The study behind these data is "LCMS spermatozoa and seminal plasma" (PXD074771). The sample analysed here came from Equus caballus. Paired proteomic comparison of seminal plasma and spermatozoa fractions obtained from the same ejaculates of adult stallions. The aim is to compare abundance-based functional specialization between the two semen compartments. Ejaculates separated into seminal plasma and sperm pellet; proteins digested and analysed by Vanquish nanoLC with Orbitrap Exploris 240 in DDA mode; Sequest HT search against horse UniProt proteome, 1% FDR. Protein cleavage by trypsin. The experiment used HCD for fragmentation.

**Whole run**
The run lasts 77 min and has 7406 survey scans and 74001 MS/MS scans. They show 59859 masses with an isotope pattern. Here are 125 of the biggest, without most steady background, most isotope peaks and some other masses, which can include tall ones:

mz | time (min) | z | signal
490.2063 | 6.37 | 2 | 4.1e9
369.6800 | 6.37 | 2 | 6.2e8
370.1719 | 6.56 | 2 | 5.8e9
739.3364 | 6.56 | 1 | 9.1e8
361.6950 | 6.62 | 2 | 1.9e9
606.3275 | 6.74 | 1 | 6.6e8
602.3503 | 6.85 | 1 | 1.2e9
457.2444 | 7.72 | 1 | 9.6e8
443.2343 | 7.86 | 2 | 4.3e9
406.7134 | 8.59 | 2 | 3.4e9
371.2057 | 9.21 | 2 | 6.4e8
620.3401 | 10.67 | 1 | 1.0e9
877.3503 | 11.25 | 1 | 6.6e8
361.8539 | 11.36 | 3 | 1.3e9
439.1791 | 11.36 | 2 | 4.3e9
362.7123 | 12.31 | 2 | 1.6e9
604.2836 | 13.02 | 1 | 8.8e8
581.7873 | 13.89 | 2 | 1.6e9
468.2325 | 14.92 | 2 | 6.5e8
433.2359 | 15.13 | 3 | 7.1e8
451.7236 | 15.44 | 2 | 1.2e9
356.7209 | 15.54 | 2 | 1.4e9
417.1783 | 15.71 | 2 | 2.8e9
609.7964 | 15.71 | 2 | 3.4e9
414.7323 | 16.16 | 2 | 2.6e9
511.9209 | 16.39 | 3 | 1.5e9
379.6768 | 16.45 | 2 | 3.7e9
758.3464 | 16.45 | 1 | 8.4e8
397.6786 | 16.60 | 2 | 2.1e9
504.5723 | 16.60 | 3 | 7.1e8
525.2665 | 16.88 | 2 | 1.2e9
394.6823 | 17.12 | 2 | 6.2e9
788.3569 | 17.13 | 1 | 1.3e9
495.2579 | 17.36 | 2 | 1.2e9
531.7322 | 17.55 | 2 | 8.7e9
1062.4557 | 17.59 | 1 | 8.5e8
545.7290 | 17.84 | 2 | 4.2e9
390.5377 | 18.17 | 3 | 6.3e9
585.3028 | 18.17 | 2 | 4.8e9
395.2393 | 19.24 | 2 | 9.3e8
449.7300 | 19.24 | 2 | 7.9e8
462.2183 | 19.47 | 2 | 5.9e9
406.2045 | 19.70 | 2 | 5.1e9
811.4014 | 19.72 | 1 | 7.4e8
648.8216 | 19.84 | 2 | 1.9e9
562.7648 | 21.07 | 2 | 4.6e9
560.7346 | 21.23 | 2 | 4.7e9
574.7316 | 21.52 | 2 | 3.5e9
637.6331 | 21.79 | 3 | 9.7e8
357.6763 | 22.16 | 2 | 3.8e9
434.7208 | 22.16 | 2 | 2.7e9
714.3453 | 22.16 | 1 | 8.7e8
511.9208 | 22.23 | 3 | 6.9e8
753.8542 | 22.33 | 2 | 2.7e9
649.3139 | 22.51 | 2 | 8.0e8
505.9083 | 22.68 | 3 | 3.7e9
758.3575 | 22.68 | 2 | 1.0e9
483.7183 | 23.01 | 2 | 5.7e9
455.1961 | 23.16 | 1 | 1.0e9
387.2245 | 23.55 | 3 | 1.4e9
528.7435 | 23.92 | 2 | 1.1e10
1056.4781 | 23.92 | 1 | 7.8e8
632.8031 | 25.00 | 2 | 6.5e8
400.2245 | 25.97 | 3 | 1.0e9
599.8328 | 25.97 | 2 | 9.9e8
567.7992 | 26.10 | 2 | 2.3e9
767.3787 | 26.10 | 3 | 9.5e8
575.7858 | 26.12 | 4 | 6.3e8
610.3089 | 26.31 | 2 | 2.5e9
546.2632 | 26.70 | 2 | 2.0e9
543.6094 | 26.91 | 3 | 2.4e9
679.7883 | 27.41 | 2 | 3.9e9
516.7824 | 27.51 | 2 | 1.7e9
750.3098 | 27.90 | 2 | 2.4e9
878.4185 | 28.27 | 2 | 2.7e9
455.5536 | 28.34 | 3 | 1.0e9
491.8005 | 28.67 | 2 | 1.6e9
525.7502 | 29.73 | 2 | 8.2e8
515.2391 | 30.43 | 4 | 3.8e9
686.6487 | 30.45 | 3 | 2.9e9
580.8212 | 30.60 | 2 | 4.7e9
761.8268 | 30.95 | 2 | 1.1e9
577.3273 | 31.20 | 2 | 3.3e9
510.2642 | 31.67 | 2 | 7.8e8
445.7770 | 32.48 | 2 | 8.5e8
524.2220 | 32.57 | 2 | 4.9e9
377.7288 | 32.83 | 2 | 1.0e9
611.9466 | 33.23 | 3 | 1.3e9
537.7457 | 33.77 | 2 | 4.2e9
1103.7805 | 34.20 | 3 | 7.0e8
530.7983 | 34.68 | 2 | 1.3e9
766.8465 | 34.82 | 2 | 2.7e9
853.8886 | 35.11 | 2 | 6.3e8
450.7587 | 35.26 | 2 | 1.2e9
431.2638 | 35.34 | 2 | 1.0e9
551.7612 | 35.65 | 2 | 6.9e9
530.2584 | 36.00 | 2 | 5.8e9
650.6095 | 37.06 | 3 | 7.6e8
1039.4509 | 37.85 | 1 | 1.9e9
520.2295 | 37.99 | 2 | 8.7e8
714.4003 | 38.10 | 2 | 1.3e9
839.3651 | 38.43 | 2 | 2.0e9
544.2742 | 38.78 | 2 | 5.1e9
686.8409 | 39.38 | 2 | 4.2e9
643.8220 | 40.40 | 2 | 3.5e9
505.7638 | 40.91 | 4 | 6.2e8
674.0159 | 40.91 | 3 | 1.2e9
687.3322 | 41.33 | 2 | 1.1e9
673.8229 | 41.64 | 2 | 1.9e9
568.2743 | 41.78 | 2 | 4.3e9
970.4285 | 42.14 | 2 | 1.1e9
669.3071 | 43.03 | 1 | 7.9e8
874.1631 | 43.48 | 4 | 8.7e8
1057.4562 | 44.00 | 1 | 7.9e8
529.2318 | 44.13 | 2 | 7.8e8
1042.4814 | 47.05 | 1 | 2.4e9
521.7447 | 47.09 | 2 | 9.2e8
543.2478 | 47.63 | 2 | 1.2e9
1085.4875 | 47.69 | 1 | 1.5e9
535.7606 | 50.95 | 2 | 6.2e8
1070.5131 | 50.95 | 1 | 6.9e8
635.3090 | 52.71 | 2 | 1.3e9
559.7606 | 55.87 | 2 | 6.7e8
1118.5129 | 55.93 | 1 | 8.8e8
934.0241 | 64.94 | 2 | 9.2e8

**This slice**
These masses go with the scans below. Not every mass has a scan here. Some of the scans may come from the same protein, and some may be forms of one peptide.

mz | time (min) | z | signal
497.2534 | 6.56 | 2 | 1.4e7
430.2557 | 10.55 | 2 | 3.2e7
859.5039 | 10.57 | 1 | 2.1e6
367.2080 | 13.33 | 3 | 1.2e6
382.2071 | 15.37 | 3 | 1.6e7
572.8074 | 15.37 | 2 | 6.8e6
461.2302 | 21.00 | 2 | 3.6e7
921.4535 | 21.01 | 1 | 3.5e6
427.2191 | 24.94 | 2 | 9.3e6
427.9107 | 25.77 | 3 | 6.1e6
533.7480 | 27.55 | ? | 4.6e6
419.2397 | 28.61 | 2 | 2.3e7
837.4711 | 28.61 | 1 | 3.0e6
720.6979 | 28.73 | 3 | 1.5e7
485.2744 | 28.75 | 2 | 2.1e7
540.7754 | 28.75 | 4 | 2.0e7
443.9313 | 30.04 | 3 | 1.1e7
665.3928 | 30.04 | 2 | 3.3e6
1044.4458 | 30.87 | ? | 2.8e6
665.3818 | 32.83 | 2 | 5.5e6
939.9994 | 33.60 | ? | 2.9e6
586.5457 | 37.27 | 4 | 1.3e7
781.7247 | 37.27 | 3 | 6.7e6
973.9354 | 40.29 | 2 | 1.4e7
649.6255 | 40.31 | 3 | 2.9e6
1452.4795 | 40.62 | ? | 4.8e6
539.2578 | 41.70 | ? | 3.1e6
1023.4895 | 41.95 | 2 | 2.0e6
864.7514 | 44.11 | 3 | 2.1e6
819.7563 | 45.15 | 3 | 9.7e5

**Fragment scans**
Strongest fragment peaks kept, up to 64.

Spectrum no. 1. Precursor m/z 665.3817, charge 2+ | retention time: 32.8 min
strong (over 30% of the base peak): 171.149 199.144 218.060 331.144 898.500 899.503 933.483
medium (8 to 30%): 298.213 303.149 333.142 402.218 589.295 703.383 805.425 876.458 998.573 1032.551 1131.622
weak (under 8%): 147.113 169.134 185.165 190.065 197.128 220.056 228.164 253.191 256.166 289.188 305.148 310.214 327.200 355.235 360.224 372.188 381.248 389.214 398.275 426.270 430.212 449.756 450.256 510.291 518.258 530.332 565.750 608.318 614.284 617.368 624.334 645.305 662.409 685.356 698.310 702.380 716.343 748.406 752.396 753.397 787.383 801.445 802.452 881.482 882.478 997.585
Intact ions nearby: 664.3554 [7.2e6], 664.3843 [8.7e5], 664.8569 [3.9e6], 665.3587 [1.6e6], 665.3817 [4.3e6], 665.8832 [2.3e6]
Top hit: VVVVGAGMSGLAAAK
Reliability: 0.99
Protein: Amine oxidase (LOC100147151, F7CWC8)
Ions assigned:
- 147.113: y1
- 171.149: a2
- 199.144: b2
- 256.166: internal VVG
- 289.188: y3
- 298.213: b3
- 355.235: internal VVVG
- 360.224: y4
- 530.332: y6
- 617.368: y7
- 748.406: y8
- 805.425: y9
- 876.458: y10
- 933.483: y11
- 1032.551: y12
- 1131.622: y13
Looks chimeric with: C(cam)GLVPVLAENQK, 2+, precursor 664.36. Ions: b2 218.060, b3 331.144, y3 389.214, b4 430.212, y4 518.258, y5 589.295, y6 702.380, y7 801.445, y8 898.500

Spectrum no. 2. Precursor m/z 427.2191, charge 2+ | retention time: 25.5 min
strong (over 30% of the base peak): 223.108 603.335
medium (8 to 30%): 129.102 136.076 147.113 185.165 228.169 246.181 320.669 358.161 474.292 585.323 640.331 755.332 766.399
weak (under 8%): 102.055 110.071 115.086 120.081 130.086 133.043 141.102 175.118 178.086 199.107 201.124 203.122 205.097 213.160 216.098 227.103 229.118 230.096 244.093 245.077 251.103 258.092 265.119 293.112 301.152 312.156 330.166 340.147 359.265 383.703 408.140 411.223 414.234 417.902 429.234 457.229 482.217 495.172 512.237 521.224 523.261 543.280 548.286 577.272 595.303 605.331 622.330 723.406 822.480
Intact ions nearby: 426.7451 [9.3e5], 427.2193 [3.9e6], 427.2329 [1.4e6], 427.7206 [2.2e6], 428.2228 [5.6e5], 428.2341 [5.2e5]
Top hit: SYEDLVK
Reliability: 0.99
Protein: Amine oxidase (LOC100147151, F7CWC8)
Ions assigned:
- 102.055: Imm-E
- 129.102: y1-H2O
- 130.086: y1-NH3
- 136.076: Imm-Y
- 147.113: y1
- 185.165: internal LV-CO
- 201.124: internal DL-CO
- 213.160: internal LV
- 223.108: a2
- 228.169: y2-H2O
- 229.118: internal DL
- 245.077: internal ED
- 246.181: y2
- 251.103: b2
- 265.119: internal YE-CO
- 293.112: internal YE
- 358.161: internal EDL
- 359.265: y3
- 383.703: y6²⁺
- 408.140: internal YED
- 457.229: internal EDLV
- 474.292: y4
- 495.172: b4
- 521.224: internal YEDL
- 585.323: y5-H2O
- 603.335: y5
- 766.399: y6

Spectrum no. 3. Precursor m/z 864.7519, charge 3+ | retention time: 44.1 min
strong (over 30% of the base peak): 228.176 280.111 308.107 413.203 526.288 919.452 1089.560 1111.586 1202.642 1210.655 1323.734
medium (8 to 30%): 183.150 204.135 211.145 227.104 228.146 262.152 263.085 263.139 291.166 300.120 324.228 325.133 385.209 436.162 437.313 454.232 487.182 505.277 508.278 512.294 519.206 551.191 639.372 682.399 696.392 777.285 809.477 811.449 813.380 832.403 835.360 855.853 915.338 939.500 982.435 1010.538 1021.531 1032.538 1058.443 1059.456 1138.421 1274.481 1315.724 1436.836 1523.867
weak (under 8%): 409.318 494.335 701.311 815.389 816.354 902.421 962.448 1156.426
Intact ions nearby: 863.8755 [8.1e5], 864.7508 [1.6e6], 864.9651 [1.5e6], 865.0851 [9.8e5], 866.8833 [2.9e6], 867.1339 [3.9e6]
Top hit: C(cam)FQDPEYESILVTAQEGLHISR
Reliability: 0.99
Protein: Amine oxidase (LOC100147151, F7CWC8)
Ions assigned:
- 262.152: y2
- 280.111: a2
- 308.107: b2
- 436.162: b3
- 512.294: y4
- 519.206: internal PEYE
- 551.191: b4
- 682.399: y6
- 777.285: b6
- 811.449: y7
- 939.500: y8
- 1010.538: y9
- 1021.531: y18²⁺
- 1111.586: y10
- 1138.421: b9-H2O
- 1156.426: b9
- 1210.655: y11
- 1323.734: y12
- 1436.836: y13
- 1523.867: y14

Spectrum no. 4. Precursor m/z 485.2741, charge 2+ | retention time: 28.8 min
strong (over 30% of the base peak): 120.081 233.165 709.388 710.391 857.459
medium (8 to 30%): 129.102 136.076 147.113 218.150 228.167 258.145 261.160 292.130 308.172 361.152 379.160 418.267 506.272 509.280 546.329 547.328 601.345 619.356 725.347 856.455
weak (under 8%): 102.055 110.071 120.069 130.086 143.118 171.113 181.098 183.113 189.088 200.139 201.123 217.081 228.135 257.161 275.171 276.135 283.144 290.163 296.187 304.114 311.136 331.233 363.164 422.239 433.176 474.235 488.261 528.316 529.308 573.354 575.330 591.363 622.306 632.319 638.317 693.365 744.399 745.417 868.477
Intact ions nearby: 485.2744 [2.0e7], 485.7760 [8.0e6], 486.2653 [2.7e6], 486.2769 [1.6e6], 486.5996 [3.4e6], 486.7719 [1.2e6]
Top hit: LFYQSIAK
Reliability: 0.99
Protein: Amine oxidase (LOC100147151, F7CWC8)
Ions assigned:
- 120.081: Imm-F
- 129.102: y1-H2O
- 130.086: y1-NH3
- 136.076: Imm-Y
- 147.113: y1
- 200.139: y2-H2O
- 201.123: y2-NH3
- 218.150: y2
- 233.165: a2
- 261.160: b2
- 292.130: internal YQ
- 331.233: y3
- 361.152: internal YQS-H2O
- 379.160: internal YQS
- 418.267: y4
- 528.316: y5-H2O
- 546.329: y5
- 709.388: y6
- 856.455: y7
Looks chimeric with: GIHPTIISESFQK, 3+, precursor 486.27. Ions: b2 171.113, y2 275.171, b3 308.172, y3 422.239, b5 506.272, b6 619.356, y5 638.317, y6 725.347

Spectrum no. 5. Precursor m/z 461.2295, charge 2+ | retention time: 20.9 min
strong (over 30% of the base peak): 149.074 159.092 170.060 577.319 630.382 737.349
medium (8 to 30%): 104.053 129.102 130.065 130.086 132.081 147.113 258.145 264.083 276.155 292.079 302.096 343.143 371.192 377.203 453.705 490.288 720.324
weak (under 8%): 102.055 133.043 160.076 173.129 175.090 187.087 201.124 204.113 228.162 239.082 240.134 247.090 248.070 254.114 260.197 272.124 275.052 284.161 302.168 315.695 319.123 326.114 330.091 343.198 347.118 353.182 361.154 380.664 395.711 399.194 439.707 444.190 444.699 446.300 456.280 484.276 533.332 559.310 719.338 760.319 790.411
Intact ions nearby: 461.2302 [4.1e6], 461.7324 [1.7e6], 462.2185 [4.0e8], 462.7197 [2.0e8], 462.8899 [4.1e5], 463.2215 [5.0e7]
Top hit: MC(cam)PSSVLK
Reliability: 0.99
Protein: Amine oxidase (LOC100147151, F7CWC8)
Ions assigned:
- 104.053: Imm-M
- 129.102: y1-H2O
- 130.086: y1-NH3
- 133.043: Imm-C(cam)
- 147.113: y1
- 254.114: internal PSS-H2O
- 260.197: y2
- 264.083: a2
- 272.124: internal PSS
- 292.079: b2
- 315.695: y6²⁺
- 371.192: internal PSSV
- 395.711: y7²⁺
- 446.300: y4
- 484.276: internal PSSVL
- 533.332: y5
- 630.382: y6
- 790.411: y7
Looks chimeric with: WC(cam)SLTEK, 2+, precursor 462.22. Ions: y2 276.155, b2 347.118, y3 377.203, y4 490.288, y5 577.319, y6 737.349

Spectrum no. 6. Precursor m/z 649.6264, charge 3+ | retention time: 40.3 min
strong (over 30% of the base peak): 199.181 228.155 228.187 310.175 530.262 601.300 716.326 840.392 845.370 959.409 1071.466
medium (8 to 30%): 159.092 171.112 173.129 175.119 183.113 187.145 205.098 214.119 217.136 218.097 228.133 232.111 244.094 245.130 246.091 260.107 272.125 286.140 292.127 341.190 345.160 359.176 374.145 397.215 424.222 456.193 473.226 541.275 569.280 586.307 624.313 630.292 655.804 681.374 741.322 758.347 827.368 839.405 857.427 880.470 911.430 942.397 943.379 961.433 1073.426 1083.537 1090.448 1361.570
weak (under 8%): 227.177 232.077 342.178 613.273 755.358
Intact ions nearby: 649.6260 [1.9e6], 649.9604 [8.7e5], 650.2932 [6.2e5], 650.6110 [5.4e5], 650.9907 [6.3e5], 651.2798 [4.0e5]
Top hit: GAVNMIGDVMNEDAGYYK
Reliability: 0.99
Protein: Amine oxidase (LOC100147151, F7CWC8)
Ions assigned:
- 171.112: internal AV
- 214.119: internal VN
- 218.097: internal NM-CO
- 228.133: b3
- 244.094: internal NE
- 246.091: internal NM
- 272.125: internal GDV
- 286.140: internal IGD
- 292.127: internal AGY
- 310.175: y2
- 342.178: b4
- 345.160: internal VNM
- 359.176: internal NMI
- 456.193: b5-NH3
- 473.226: b5
- 530.262: y4
- 569.280: b6-NH3
- 586.307: b6
- 601.300: y5
- 716.326: y6
- 741.322: b8-NH3
- 758.347: b8
- 827.368: y7-H2O
- 839.405: b9-H2O
- 840.392: b9-NH3
- 845.370: y7
- 857.427: b9
- 942.397: y8-NH3
- 959.409: y8
- 1073.426: y9-NH3
- 1090.448: y9
- 1361.570: y12

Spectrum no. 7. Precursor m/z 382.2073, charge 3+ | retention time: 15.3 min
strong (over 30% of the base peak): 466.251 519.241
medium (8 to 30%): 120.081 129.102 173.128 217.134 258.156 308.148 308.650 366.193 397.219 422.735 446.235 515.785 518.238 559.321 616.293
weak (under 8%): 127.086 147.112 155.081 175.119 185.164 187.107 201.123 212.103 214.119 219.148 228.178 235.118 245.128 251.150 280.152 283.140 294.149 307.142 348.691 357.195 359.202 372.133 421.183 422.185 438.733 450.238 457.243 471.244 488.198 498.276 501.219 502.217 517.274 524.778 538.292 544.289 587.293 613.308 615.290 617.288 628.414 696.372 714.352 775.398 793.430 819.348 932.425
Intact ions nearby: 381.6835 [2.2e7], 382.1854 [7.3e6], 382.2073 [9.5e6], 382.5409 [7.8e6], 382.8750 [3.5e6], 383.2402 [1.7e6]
Top hit: GGVSITDRPSR
Reliability: 0.99
Protein: Amine oxidase (LOC100147151, F7CWC8)
Ions assigned:
- 175.119: y1
- 214.119: b3
- 258.156: y4²⁺
- 283.140: b4-H2O
- 359.202: y3
- 366.193: y6²⁺
- 422.735: y7²⁺
- 457.243: y8-H2O²⁺
- 466.251: y8²⁺
- 498.276: y4-NH3
- 515.785: y9²⁺
- 613.308: y5-NH3
- 714.352: y6-NH3

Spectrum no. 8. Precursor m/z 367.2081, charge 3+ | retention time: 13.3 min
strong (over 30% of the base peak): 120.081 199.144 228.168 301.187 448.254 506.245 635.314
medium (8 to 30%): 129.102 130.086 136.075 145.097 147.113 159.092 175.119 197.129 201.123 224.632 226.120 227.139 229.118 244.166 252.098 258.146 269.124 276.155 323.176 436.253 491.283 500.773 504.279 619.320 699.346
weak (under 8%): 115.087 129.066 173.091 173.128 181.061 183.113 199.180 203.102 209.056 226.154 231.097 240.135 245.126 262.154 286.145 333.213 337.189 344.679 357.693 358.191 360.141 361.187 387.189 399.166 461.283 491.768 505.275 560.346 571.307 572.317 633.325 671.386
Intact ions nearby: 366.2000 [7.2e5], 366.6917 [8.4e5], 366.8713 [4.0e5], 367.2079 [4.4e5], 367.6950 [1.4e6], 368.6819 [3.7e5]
Top hit: VETVVRDGPK
Reliability: 0.99
Protein: Amine oxidase (LOC100147151, F7CWC8)
Ions assigned:
- 129.102: y1-H2O
- 130.086: y1-NH3
- 147.113: y1
- 201.123: a2
- 226.154: y2-H2O
- 227.139: y2-NH3
- 229.118: b2
- 244.166: y2
- 301.187: y3
- 436.253: y8²⁺
- 491.768: y9-H2O²⁺
- 500.773: y9²⁺
- 572.317: y5
- 671.386: y6

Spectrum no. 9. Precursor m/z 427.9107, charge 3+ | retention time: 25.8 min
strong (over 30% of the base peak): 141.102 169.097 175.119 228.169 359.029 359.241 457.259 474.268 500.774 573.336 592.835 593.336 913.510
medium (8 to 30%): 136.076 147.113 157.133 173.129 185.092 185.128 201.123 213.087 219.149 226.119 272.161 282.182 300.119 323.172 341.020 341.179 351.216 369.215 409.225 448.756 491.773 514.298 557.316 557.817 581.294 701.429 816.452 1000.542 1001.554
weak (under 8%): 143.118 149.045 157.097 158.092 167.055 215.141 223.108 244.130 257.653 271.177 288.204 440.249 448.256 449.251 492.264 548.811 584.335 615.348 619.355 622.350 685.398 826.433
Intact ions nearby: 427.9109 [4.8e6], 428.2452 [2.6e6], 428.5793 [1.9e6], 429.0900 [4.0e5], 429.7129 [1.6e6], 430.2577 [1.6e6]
Top hit: PALSPDKVDALR
Reliability: 0.99
Protein: Amine oxidase (LOC100147151, F7CWC8)
Ions assigned:
- 141.102: a2
- 157.097: internal SP-CO
- 157.133: internal AL-CO
- 158.092: y1-NH3
- 169.097: b2
- 173.129: internal LS-CO
- 175.119: y1
- 185.092: internal SP
- 185.128: internal AL
- 201.123: internal LS
- 213.087: internal PD
- 228.169: internal KV
- 244.130: internal DK
- 271.177: y2-NH3
- 272.161: internal ALS
- 282.182: b3
- 288.204: y2
- 300.119: internal SPD
- 341.179: internal PDK
- 351.216: y6²⁺
- 359.241: y3
- 369.215: b4
- 440.249: internal PDKV
- 448.256: b5-H2O
- 457.259: y8²⁺
- 474.268: y4
- 491.773: y9-H2O²⁺
- 492.264: y9-NH3²⁺
- 500.774: y9²⁺
- 548.811: y10-NH3²⁺
- 557.316: y10²⁺
- 557.817: y10²⁺ isotope
- 573.336: y5
- 581.294: b6
- 592.835: y11²⁺
- 593.336: y11²⁺ isotope
- 701.429: y6
- 816.452: y7
- 913.510: y8
- 1000.542: y9

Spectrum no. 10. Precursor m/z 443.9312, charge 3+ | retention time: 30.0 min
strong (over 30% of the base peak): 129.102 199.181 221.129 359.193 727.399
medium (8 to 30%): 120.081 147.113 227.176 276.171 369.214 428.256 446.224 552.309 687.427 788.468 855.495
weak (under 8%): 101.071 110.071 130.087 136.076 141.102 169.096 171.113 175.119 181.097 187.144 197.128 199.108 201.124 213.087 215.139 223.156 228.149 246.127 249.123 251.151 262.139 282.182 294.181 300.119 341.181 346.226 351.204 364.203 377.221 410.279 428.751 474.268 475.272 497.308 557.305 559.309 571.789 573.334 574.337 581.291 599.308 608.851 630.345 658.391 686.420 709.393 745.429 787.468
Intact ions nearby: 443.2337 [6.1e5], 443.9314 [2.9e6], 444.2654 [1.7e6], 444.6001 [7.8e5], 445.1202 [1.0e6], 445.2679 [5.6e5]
Top hit: LITFKPALSPDK
Reliability: 0.99
Protein: Amine oxidase (LOC100147151, F7CWC8)
Ions assigned:
- 120.081: Imm-F
- 129.102: y1-H2O
- 130.087: y1-NH3
- 141.102: internal PA-CO
- 147.113: y1
- 169.096: internal PA
- 187.144: internal IT-CO
- 197.128: internal IT-H2O
- 199.181: a2
- 201.124: internal LS
- 213.087: internal PD
- 215.139: internal IT
- 221.129: internal TF-CO
- 227.176: b2
- 249.123: internal TF
- 262.139: y2
- 276.171: internal FK
- 282.182: internal PAL
- 300.119: internal SPD
- 341.181: y3-H2O
- 359.193: y3
- 364.203: y7²⁺
- 369.214: internal PALS
- 377.221: internal TFK
- 410.279: internal KPAL
- 446.224: y4
- 474.268: internal TFKP
- 552.309: y10²⁺
- 559.309: y5
- 581.291: internal PALSPD
- 608.851: y11²⁺
- 630.345: y6
- 709.393: y7-H2O
- 727.399: y7
- 855.495: y8

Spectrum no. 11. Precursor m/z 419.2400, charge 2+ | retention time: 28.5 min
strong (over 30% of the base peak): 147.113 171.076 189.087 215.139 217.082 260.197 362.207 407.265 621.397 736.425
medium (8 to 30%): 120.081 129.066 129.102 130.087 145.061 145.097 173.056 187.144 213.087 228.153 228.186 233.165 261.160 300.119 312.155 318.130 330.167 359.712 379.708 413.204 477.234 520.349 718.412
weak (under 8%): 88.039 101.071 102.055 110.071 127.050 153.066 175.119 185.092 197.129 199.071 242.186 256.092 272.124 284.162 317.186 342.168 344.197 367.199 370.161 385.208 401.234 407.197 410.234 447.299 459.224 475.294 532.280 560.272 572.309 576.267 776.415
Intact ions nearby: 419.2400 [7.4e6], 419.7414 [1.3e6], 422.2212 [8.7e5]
Top hit: TDTIFLK
Reliability: 0.99
Protein: Amine oxidase (LOC100147151, F7CWC8)
Ions assigned:
- 88.039: Imm-D
- 120.081: Imm-F
- 129.102: y1-H2O
- 130.087: y1-NH3
- 147.113: y1
- 187.144: internal TI-CO
- 189.087: a2
- 197.129: internal TI-H2O
- 199.071: b2-H2O
- 215.139: internal TI
- 217.082: b2
- 233.165: internal IF-CO
- 242.186: y2-H2O
- 260.197: y2
- 261.160: internal IF
- 300.119: b3-H2O
- 312.155: internal DTI-H2O
- 318.130: b3
- 330.167: internal DTI
- 344.197: internal TIF-H2O
- 359.712: y6-H2O²⁺
- 362.207: internal TIF
- 407.265: y3
- 410.234: precursor-H2O²⁺
- 413.204: b4-H2O
- 475.294: internal TIFL
- 477.234: internal DTIF
- 520.349: y4
- 560.272: b5-H2O
- 621.397: y5
- 718.412: y6-H2O
- 736.425: y6

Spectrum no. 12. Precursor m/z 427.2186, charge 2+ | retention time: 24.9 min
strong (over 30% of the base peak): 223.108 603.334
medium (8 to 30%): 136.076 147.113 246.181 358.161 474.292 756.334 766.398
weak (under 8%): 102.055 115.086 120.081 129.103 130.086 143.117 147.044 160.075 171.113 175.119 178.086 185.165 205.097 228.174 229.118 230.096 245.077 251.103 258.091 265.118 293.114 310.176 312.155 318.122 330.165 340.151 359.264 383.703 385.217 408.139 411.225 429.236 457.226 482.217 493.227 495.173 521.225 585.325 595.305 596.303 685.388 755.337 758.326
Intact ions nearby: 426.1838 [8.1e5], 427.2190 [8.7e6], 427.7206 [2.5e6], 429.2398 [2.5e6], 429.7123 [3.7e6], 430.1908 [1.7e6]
Same precursor as scan 2. Shared peaks include scan 2's b4, y1, y2, y3, y4, y5, y6 and y6²⁺.
Top hit: SYEDLVK
Reliability: 0.99
Protein: Amine oxidase (LOC100147151, F7CWC8)
Ions assigned:
- 102.055: Imm-E
- 129.103: y1-H2O
- 130.086: y1-NH3
- 136.076: Imm-Y
- 147.113: y1
- 223.108: a2
- 229.118: internal DL
- 245.077: internal ED
- 246.181: y2
- 251.103: b2
- 265.118: internal YE-CO
- 293.114: internal YE
- 340.151: internal EDL-H2O
- 358.161: internal EDL
- 359.264: y3
- 383.703: y6²⁺
- 408.139: internal YED
- 457.226: internal EDLV
- 474.292: y4
- 495.173: b4
- 521.225: internal YEDL
- 585.325: y5-H2O
- 603.334: y5
- 766.398: y6

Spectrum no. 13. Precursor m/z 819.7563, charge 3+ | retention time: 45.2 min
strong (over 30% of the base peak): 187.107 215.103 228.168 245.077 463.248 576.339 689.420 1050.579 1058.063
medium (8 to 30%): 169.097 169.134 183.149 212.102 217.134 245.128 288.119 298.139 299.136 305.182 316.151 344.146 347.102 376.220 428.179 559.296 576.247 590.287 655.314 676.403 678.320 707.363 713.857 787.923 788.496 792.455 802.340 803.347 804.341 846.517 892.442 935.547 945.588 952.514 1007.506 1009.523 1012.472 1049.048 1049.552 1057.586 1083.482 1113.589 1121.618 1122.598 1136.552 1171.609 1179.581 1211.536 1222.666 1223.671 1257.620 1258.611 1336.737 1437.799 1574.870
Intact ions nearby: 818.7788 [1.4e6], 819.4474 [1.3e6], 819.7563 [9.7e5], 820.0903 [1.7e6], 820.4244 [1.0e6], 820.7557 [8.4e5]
Top hit: VDEPNSELHTLTADFVIISASAK
Reliability: 0.99
Protein: Amine oxidase (LOC100147151, F7CWC8)
Ions assigned:
- 187.107: a2
- 215.103: b2
- 288.119: internal TAD
- 299.136: internal PNS
- 305.182: y3
- 316.151: a3
- 344.146: b3
- 376.220: y4
- 428.179: internal EPNS
- 463.248: y5
- 576.339: y6
- 678.320: internal PNSELH
- 689.420: y7
- 788.496: y8
- 935.547: y9
- 1049.048: y20-NH3²⁺
- 1049.552: y20-NH3²⁺ isotope
- 1050.579: y10
- 1113.589: y21-NH3²⁺
- 1121.618: y11
- 1179.581: y22²⁺
- 1222.666: y12
- 1223.671: y12 isotope

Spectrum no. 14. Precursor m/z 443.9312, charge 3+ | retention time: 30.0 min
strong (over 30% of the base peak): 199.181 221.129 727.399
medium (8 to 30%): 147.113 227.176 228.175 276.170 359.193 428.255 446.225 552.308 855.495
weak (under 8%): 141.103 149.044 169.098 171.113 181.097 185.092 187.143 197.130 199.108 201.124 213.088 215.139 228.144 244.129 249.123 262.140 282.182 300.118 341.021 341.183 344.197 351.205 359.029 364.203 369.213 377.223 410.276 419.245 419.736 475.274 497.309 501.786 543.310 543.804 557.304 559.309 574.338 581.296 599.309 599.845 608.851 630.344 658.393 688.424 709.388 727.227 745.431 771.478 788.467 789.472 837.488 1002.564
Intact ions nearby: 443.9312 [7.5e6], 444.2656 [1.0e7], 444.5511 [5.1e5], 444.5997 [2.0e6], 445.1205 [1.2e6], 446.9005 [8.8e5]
Same precursor as scan 10 and at about the same time. The peaks in common include scan 10's y4, y5, y6, y7, y7²⁺, y8, y10²⁺ and y11²⁺.
Top hit: LITFKPALSPDK
Reliability: 0.99
Protein: Amine oxidase (LOC100147151, F7CWC8)
Ions assigned:
- 141.103: internal PA-CO
- 147.113: y1
- 169.098: internal PA
- 185.092: internal SP
- 187.143: internal IT-CO
- 197.130: internal IT-H2O
- 199.181: a2
- 201.124: internal LS
- 213.088: internal PD
- 215.139: internal IT
- 221.129: internal TF-CO
- 227.176: b2
- 244.129: y2-H2O
- 249.123: internal TF
- 262.140: y2
- 276.170: internal FK
- 282.182: internal PAL
- 300.118: internal SPD
- 341.183: y3-H2O
- 359.193: y3
- 364.203: y7²⁺
- 369.213: internal PALS
- 410.276: internal KPAL
- 419.245: y8-H2O²⁺
- 419.736: y8-NH3²⁺
- 428.255: y8²⁺
- 446.225: y4
- 501.786: y9²⁺
- 552.308: y10²⁺
- 559.309: y5
- 581.296: internal PALSPD
- 599.845: y11-H2O²⁺
- 608.851: y11²⁺
- 630.344: y6
- 709.388: y7-H2O
- 727.399: y7
- 771.478: b7
- 837.488: y8-H2O
- 855.495: y8
- 1002.564: y9

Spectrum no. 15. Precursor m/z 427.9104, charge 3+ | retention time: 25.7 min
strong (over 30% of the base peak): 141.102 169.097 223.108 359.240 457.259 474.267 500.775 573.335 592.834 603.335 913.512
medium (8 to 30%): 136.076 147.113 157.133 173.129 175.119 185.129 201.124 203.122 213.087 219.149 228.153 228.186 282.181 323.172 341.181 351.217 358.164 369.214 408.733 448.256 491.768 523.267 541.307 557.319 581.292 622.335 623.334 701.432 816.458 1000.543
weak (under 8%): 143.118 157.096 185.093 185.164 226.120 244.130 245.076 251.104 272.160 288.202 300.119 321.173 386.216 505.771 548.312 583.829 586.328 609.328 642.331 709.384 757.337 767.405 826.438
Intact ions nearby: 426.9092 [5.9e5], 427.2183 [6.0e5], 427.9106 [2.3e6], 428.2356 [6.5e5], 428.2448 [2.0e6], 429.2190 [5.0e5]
The same precursor as scan 9 and at about the same time. Shared peaks include that scan's y6²⁺, y7, y8, y8²⁺, y9, y9²⁺, y10²⁺ and y11²⁺.
Top hit: PALSPDKVDALR
Reliability: 0.99
Protein: Amine oxidase (LOC100147151, F7CWC8)
Ions assigned:
- 141.102: a2
- 157.096: internal SP-CO
- 157.133: internal AL-CO
- 169.097: b2
- 173.129: internal LS-CO
- 175.119: y1
- 185.093: internal SP
- 185.129: internal AL
- 201.124: internal LS
- 213.087: internal PD
- 244.130: internal DK
- 272.160: internal ALS
- 282.181: b3
- 288.202: y2
- 300.119: internal SPD
- 341.181: internal PDK
- 351.217: y6²⁺
- 359.240: y3
- 369.214: b4
- 408.733: y7²⁺
- 448.256: b5-H2O
- 457.259: y8²⁺
- 474.267: y4
- 491.768: y9-H2O²⁺
- 500.775: y9²⁺
- 548.312: y10-H2O²⁺
- 557.319: y10²⁺
- 573.335: y5
- 581.292: b6
- 583.829: y11-H2O²⁺
- 592.834: y11²⁺
- 701.432: y6
- 709.384: b7
- 816.458: y7
- 913.512: y8
- 1000.543: y9

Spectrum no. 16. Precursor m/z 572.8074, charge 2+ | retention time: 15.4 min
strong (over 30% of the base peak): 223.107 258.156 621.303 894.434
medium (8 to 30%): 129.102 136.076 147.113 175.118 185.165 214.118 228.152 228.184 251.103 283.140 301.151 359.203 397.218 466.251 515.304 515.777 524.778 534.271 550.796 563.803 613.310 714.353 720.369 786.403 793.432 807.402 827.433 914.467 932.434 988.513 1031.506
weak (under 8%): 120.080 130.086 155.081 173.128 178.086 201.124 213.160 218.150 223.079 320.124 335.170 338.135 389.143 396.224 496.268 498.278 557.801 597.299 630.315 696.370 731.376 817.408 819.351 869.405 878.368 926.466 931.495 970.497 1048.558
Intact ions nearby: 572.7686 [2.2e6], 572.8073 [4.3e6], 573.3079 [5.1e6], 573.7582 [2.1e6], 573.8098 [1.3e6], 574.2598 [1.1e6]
The same neutral mass as scan 7, in a different charge state and at about the same time. Shared peaks include that scan's b3, y1, y3 and y8²⁺.
Top hit: GGVSITDRPSR
Reliability: 0.99
Protein: Amine oxidase (LOC100147151, F7CWC8)
Ions assigned:
- 175.118: y1
- 214.118: b3
- 283.140: b4-H2O
- 301.151: b4
- 359.203: y3
- 396.224: b5-H2O
- 466.251: y8²⁺
- 498.278: y4-NH3
- 515.304: y4
- 563.803: precursor-H2O²⁺
- 613.310: y5-NH3
- 630.315: b7
- 714.353: y6-NH3
- 731.376: y6
- 786.403: b8
- 827.433: y7-NH3
- 914.467: y8-NH3
- 931.495: y8
- 970.497: b10

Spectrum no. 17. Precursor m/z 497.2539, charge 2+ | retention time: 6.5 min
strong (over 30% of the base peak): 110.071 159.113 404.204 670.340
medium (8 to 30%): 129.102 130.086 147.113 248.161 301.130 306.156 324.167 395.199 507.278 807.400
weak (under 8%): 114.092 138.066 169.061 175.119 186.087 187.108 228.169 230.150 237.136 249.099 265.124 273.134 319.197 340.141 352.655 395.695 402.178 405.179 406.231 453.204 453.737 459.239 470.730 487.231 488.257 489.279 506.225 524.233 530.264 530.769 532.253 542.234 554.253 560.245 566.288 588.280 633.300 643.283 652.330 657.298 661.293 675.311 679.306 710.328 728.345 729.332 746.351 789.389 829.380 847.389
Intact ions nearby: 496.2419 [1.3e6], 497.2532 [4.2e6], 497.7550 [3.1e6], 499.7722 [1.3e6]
Top hit: SVHYTSATK
Reliability: 0.99
Protein: Amine oxidase (LOC100147151, F7CWC8)
Ions assigned:
- 110.071: Imm-H
- 129.102: y1-H2O
- 130.086: y1-NH3
- 147.113: y1
- 159.113: a2
- 187.108: b2
- 230.150: y2-H2O
- 237.136: internal VH
- 248.161: y2
- 273.134: internal HY-CO
- 301.130: internal HY
- 306.156: b3-H2O
- 319.197: y3
- 324.167: b3
- 395.199: y7-H2O²⁺
- 402.178: internal HYT
- 404.204: y7²⁺
- 406.231: y4
- 453.737: y8²⁺
- 487.231: b4
- 507.278: y5
- 588.280: b5
- 652.330: y6-H2O
- 657.298: b6-H2O
- 670.340: y6
- 675.311: b6
- 746.351: b7
- 789.389: y7-H2O
- 807.400: y7
- 829.380: b8-H2O
- 847.389: b8

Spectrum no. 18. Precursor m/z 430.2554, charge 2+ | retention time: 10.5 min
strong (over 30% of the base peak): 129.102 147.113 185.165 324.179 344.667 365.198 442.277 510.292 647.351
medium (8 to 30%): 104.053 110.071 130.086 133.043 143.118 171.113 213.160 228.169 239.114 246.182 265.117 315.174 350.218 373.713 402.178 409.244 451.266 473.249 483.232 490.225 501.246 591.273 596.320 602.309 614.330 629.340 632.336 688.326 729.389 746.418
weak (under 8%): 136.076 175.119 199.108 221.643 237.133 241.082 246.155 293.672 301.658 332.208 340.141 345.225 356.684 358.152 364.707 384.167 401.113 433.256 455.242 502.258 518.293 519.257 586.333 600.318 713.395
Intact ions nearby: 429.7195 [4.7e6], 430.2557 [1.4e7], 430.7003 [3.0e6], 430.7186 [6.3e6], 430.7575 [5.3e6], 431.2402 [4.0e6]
Top hit: LVHTYVK
Reliability: 0.99
Protein: Amine oxidase (LOC100147151, F7CWC8)
Ions assigned:
- 110.071: Imm-H
- 129.102: y1-H2O
- 130.086: y1-NH3
- 136.076: Imm-Y
- 147.113: y1
- 185.165: a2
- 213.160: b2
- 228.169: y2-H2O
- 237.133: internal VH
- 239.114: internal HT
- 246.182: y2
- 265.117: internal TY
- 315.174: y5-H2O²⁺
- 324.179: y5²⁺
- 332.208: b3-H2O
- 350.218: b3
- 364.707: y6-H2O²⁺
- 365.198: y6-NH3²⁺
- 373.713: y6²⁺
- 384.167: internal HTY-H2O
- 402.178: internal HTY
- 409.244: y3
- 433.256: b4-H2O
- 451.266: b4
- 501.246: internal VHTY
- 510.292: y4
- 586.333: a5
- 596.320: b5-H2O
- 614.330: b5
- 629.340: y5-H2O
- 647.351: y5
- 713.395: b6
- 729.389: y6-NH3
- 746.418: y6

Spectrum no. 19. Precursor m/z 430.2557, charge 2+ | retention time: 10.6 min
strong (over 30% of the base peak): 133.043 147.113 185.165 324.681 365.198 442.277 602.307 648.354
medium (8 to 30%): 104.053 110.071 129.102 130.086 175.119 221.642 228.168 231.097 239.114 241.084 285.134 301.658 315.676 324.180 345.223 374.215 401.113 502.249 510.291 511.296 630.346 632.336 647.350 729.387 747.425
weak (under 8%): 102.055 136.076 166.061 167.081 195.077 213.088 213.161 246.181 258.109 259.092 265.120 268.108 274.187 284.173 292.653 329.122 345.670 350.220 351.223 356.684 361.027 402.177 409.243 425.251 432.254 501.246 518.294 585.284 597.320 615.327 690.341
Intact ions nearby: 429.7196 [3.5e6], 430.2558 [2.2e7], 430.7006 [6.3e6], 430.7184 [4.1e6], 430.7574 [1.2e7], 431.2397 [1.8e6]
The same precursor as scan 18 and at about the same time. Recurring here: that scan's b2, b3, y1, y2, y3, y4, y5 and y5²⁺.
Top hit: LVHTYVK
Reliability: 0.99
Protein: Amine oxidase (LOC100147151, F7CWC8)
Ions assigned:
- 110.071: Imm-H
- 129.102: y1-H2O
- 130.086: y1-NH3
- 136.076: Imm-Y
- 147.113: y1
- 185.165: a2
- 213.161: b2
- 246.181: y2
- 324.180: y5²⁺
- 350.220: b3
- 365.198: y6-NH3²⁺
- 402.177: internal HTY
- 409.243: y3
- 501.246: internal VHTY
- 510.291: y4
- 647.350: y5
- 729.387: y6-NH3

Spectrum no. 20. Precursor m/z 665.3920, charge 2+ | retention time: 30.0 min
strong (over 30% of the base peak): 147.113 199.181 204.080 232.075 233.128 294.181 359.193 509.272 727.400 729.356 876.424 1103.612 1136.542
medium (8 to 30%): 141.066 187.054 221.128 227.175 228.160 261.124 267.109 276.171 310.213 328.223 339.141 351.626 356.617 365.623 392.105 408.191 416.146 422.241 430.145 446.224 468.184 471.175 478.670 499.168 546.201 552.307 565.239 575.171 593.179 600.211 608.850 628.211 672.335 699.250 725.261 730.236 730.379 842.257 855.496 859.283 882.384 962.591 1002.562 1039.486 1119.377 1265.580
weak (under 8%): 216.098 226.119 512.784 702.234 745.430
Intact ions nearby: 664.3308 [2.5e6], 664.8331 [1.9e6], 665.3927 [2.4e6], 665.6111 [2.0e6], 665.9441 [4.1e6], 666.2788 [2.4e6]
Same neutral mass as scan 10, at another charge and at about the same time. Shared peaks include that scan's b2, y1, y3, y4, y7, y8, y10²⁺ and y11²⁺.
Top hit: LITFKPALSPDK
Reliability: 0.99
Protein: Amine oxidase (LOC100147151, F7CWC8)
Ions assigned:
- 147.113: y1
- 199.181: a2
- 227.175: b2
- 310.213: b3-H2O
- 328.223: b3
- 359.193: y3
- 446.224: y4
- 552.307: y10²⁺
- 608.850: y11²⁺
- 727.400: y7
- 855.496: y8
- 1002.562: y9
- 1103.612: y10
Looks chimeric with: C(cam)AC(cam)SNHEPYFGYSGAFK, 3+, precursor 665.61. Ions: b2 232.075, y2 294.181, b3 392.105, y4 422.241, y5 509.272, b5 593.179, y6 672.335, y7 729.356, b6 730.236, b7 859.283, y8 876.424, y9 1039.486, y10 1136.542, y11 1265.580

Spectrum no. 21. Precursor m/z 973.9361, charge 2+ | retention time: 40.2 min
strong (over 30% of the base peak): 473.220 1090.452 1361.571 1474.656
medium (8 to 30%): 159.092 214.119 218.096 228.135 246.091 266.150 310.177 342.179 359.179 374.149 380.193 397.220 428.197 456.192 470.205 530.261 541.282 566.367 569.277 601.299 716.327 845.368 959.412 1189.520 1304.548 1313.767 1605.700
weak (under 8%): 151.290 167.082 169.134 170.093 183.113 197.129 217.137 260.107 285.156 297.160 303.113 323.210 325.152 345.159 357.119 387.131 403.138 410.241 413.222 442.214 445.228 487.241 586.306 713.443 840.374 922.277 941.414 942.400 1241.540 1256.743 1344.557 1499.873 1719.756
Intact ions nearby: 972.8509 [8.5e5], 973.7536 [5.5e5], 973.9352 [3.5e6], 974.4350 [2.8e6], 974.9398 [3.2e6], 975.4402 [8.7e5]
The same neutral mass as scan 6, in a different charge state and at about the same time. The peaks in common include that scan's y2, y4, y5, y6, y7, y8, y9 and y12.
Top hit: GAVNMIGDVMNEDAGYYK
Reliability: 0.99
Protein: Amine oxidase (LOC100147151, F7CWC8)
Ions assigned:
- 214.119: internal VN
- 218.096: internal NM-CO
- 228.135: b3
- 246.091: internal NM
- 285.156: internal AVN
- 310.177: y2
- 325.152: b4-NH3
- 342.179: b4
- 345.159: internal VNM
- 456.192: b5-NH3
- 473.220: b5
- 530.261: y4
- 569.277: b6-NH3
- 586.306: b6
- 601.299: y5
- 716.327: y6
- 845.368: y7
- 959.412: y8
- 1090.452: y9
- 1189.520: y10
- 1304.548: y11
- 1344.557: y12-NH3
- 1361.571: y12
- 1605.700: y14

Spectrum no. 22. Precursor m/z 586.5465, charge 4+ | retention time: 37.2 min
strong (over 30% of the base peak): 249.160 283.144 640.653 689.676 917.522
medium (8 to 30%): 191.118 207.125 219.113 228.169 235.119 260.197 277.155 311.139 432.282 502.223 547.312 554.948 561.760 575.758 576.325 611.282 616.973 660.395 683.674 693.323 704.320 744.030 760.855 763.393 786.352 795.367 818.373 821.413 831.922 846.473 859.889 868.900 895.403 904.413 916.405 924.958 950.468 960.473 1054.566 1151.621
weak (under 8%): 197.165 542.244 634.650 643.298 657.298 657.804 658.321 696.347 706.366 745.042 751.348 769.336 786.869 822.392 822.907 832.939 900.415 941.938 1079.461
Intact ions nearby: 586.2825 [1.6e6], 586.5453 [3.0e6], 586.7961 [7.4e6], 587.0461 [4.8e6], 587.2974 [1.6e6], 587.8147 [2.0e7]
Top hit: IYFAGEHTC(cam)LPHAWIDTAIK
Reliability: 0.99
Protein: Amine oxidase (LOC100147151, F7CWC8)
Ions assigned:
- 191.118: internal FA-CO
- 207.125: internal PH-CO
- 219.113: internal FA
- 235.119: internal PH
- 249.160: a2
- 260.197: y2
- 277.155: b2
- 283.144: internal YF-CO
- 311.139: internal YF
- 432.282: y4
- 547.312: y5
- 554.948: y14³⁺
- 616.973: y16³⁺
- 640.653: y17³⁺
- 660.395: y6
- 689.676: y18³⁺
- 744.030: y19³⁺
- 763.393: y13²⁺
- 831.922: y14²⁺
- 846.473: y7
- 924.958: y16²⁺
- 960.473: y17²⁺
- 1054.566: y9
- 1079.461: b9
- 1151.621: y10

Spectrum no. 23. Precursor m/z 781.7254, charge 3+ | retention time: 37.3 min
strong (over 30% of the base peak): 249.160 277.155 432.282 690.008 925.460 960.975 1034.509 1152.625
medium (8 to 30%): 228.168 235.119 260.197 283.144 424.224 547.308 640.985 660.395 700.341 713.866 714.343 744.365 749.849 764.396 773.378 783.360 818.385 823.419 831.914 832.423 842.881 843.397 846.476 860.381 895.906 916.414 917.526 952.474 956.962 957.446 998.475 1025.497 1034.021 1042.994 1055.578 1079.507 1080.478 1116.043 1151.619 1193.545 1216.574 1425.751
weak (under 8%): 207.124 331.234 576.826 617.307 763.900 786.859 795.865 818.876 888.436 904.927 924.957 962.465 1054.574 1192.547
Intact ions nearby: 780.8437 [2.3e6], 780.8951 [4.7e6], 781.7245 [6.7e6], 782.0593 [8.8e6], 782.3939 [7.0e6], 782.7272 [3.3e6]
The same neutral mass as scan 22, at another charge and at about the same time. The peaks in common include scan 22's y4, y5, y6, y7, y9, y10, y14²⁺ and y16²⁺.
Top hit: IYFAGEHTC(cam)LPHAWIDTAIK
Reliability: 0.99
Protein: Amine oxidase (LOC100147151, F7CWC8)
Ions assigned:
- 207.124: internal PH-CO
- 235.119: internal PH
- 249.160: a2
- 260.197: y2
- 277.155: b2
- 331.234: y3
- 424.224: b3
- 432.282: y4
- 547.308: y5
- 660.395: y6
- 818.385: b7
- 823.419: y14-NH3²⁺
- 831.914: y14²⁺
- 846.476: y7
- 924.957: y16²⁺
- 1025.497: y18-NH3²⁺
- 1034.021: y18²⁺
- 1054.574: y9
- 1055.578: y9 isotope
- 1151.619: y10
- 1152.625: y10 isotope
- 1192.547: b10
- 1193.545: b10 isotope

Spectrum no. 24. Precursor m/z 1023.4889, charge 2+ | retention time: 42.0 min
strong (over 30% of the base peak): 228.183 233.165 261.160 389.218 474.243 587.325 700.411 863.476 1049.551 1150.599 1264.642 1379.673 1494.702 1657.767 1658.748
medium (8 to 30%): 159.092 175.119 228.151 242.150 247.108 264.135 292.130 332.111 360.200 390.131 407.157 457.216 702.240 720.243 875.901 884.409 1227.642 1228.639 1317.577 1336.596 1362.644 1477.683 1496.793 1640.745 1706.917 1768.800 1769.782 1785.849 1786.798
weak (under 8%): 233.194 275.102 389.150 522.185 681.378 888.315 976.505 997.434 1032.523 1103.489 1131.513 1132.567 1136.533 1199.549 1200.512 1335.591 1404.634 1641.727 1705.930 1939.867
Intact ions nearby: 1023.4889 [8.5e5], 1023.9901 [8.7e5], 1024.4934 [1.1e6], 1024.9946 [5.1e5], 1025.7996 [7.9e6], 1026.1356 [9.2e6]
Top hit: FIQYDDNTWYLINGQR
Reliability: 0.99
Protein: Amine oxidase (LOC100147151, F7CWC8)
Ions assigned:
- 159.092: Imm-W
- 175.119: y1
- 233.165: a2
- 242.150: internal IQ
- 261.160: b2
- 264.135: internal QY-CO
- 292.130: internal QY
- 360.200: y3
- 389.218: b3
- 407.157: internal QYD
- 457.216: y4-NH3
- 474.243: y4
- 522.185: internal QYDD
- 587.325: y5
- 700.411: y6
- 863.476: y7
- 884.409: y14-H2O²⁺
- 997.434: b8
- 1032.523: y8-NH3
- 1049.551: y8
- 1150.599: y9
- 1264.642: y10
- 1362.644: y11-NH3
- 1379.673: y11
- 1477.683: y12-NH3
- 1494.702: y12
- 1640.745: y13-NH3
- 1657.767: y13
- 1768.800: y14-NH3

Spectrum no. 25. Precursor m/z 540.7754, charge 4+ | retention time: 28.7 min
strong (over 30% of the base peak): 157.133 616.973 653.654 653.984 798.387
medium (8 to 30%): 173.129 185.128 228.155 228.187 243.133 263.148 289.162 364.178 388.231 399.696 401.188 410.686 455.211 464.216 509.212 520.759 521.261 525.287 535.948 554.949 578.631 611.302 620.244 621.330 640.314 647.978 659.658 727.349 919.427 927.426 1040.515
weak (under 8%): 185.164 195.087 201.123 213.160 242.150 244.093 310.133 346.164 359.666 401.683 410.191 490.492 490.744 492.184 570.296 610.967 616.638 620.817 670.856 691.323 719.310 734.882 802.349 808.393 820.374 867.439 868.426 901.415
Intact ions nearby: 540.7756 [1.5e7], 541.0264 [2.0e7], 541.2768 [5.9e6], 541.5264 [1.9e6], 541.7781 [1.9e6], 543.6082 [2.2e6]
Top hit: ALQDAGHQVTVLEASDHVGGR
Reliability: 0.99
Protein: Amine oxidase (LOC100147151, F7CWC8)
Ions assigned:
- 157.133: a2
- 173.129: internal VT-CO
- 185.128: b2
- 185.164: internal VL-CO
- 195.087: internal GH
- 201.123: internal VT
- 213.160: internal VL
- 242.150: internal LQ
- 243.133: internal LE
- 244.093: internal QD
- 263.148: y5²⁺
- 289.162: y3
- 364.178: y7²⁺
- 388.231: y4
- 399.696: y8²⁺
- 455.211: y9-H2O²⁺
- 464.216: y9²⁺
- 520.759: y10²⁺
- 521.261: y10²⁺ isotope
- 525.287: y5
- 570.296: y11²⁺
- 616.638: y18³⁺
- 620.817: y12²⁺
- 640.314: y6
- 727.349: y7
- 798.387: y8
- 927.426: y9
- 1040.515: y10

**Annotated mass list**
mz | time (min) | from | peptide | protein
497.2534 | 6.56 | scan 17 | SVHYTSATK | Amine oxidase (F7CWC8)
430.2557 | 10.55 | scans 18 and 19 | LVHTYVK | Amine oxidase (F7CWC8)
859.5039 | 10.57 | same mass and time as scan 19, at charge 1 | LVHTYVK | Amine oxidase (F7CWC8)
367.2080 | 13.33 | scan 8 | VETVVRDGPK | Amine oxidase (F7CWC8)
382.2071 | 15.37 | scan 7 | GGVSITDRPSR | Amine oxidase (F7CWC8)
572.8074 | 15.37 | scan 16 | GGVSITDRPSR | Amine oxidase (F7CWC8)
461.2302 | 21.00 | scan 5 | MC(cam)PSSVLK | Amine oxidase (F7CWC8)
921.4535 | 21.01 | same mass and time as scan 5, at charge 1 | MC(cam)PSSVLK | Amine oxidase (F7CWC8)
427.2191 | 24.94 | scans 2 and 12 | SYEDLVK | Amine oxidase (F7CWC8)
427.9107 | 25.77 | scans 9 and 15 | PALSPDKVDALR | Amine oxidase (F7CWC8)
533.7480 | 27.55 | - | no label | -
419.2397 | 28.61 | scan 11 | TDTIFLK | Amine oxidase (F7CWC8)
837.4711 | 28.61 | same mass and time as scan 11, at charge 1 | TDTIFLK | Amine oxidase (F7CWC8)
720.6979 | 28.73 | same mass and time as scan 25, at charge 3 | ALQDAGHQVTVLEASDHVGGR | Amine oxidase (F7CWC8)
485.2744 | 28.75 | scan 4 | LFYQSIAK | Amine oxidase (F7CWC8)
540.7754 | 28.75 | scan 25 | ALQDAGHQVTVLEASDHVGGR | Amine oxidase (F7CWC8)
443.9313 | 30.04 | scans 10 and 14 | LITFKPALSPDK | Amine oxidase (F7CWC8)
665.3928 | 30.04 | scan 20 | LITFKPALSPDK | Amine oxidase (F7CWC8)
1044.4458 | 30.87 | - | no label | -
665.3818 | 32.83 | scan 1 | VVVVGAGMSGLAAAK | Amine oxidase (F7CWC8)
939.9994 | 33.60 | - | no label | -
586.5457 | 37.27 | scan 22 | IYFAGEHTC(cam)LPHAWIDTAIK | Amine oxidase (F7CWC8)
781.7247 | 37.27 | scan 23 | IYFAGEHTC(cam)LPHAWIDTAIK | Amine oxidase (F7CWC8)
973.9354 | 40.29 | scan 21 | GAVNMIGDVMNEDAGYYK | Amine oxidase (F7CWC8)
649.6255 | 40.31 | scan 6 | GAVNMIGDVMNEDAGYYK | Amine oxidase (F7CWC8)
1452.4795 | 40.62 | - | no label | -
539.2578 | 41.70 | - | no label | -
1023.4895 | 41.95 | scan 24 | FIQYDDNTWYLINGQR | Amine oxidase (F7CWC8)
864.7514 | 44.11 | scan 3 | C(cam)FQDPEYESILVTAQEGLHISR | Amine oxidase (F7CWC8)
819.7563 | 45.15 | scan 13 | VDEPNSELHTLTADFVIISASAK | Amine oxidase (F7CWC8)

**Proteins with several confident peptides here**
- Scans 1, 2, 3, 4, 5, 6, 7, 8, 9, 10, 11, 12, 13, 14, 15, 16, 17, 18, 19, 20, 21, 22, 23, 24 and 25: 17 peptides of Amine oxidase (LOC100147151, F7CWC8). These scans cover residues 27-55, 60-95, 121-127, 136-151, 180-187, 222-239, 247-253, 286-295, 302-324, 328-353, 370-380, 439-446 and 480-499 of its 530 residues.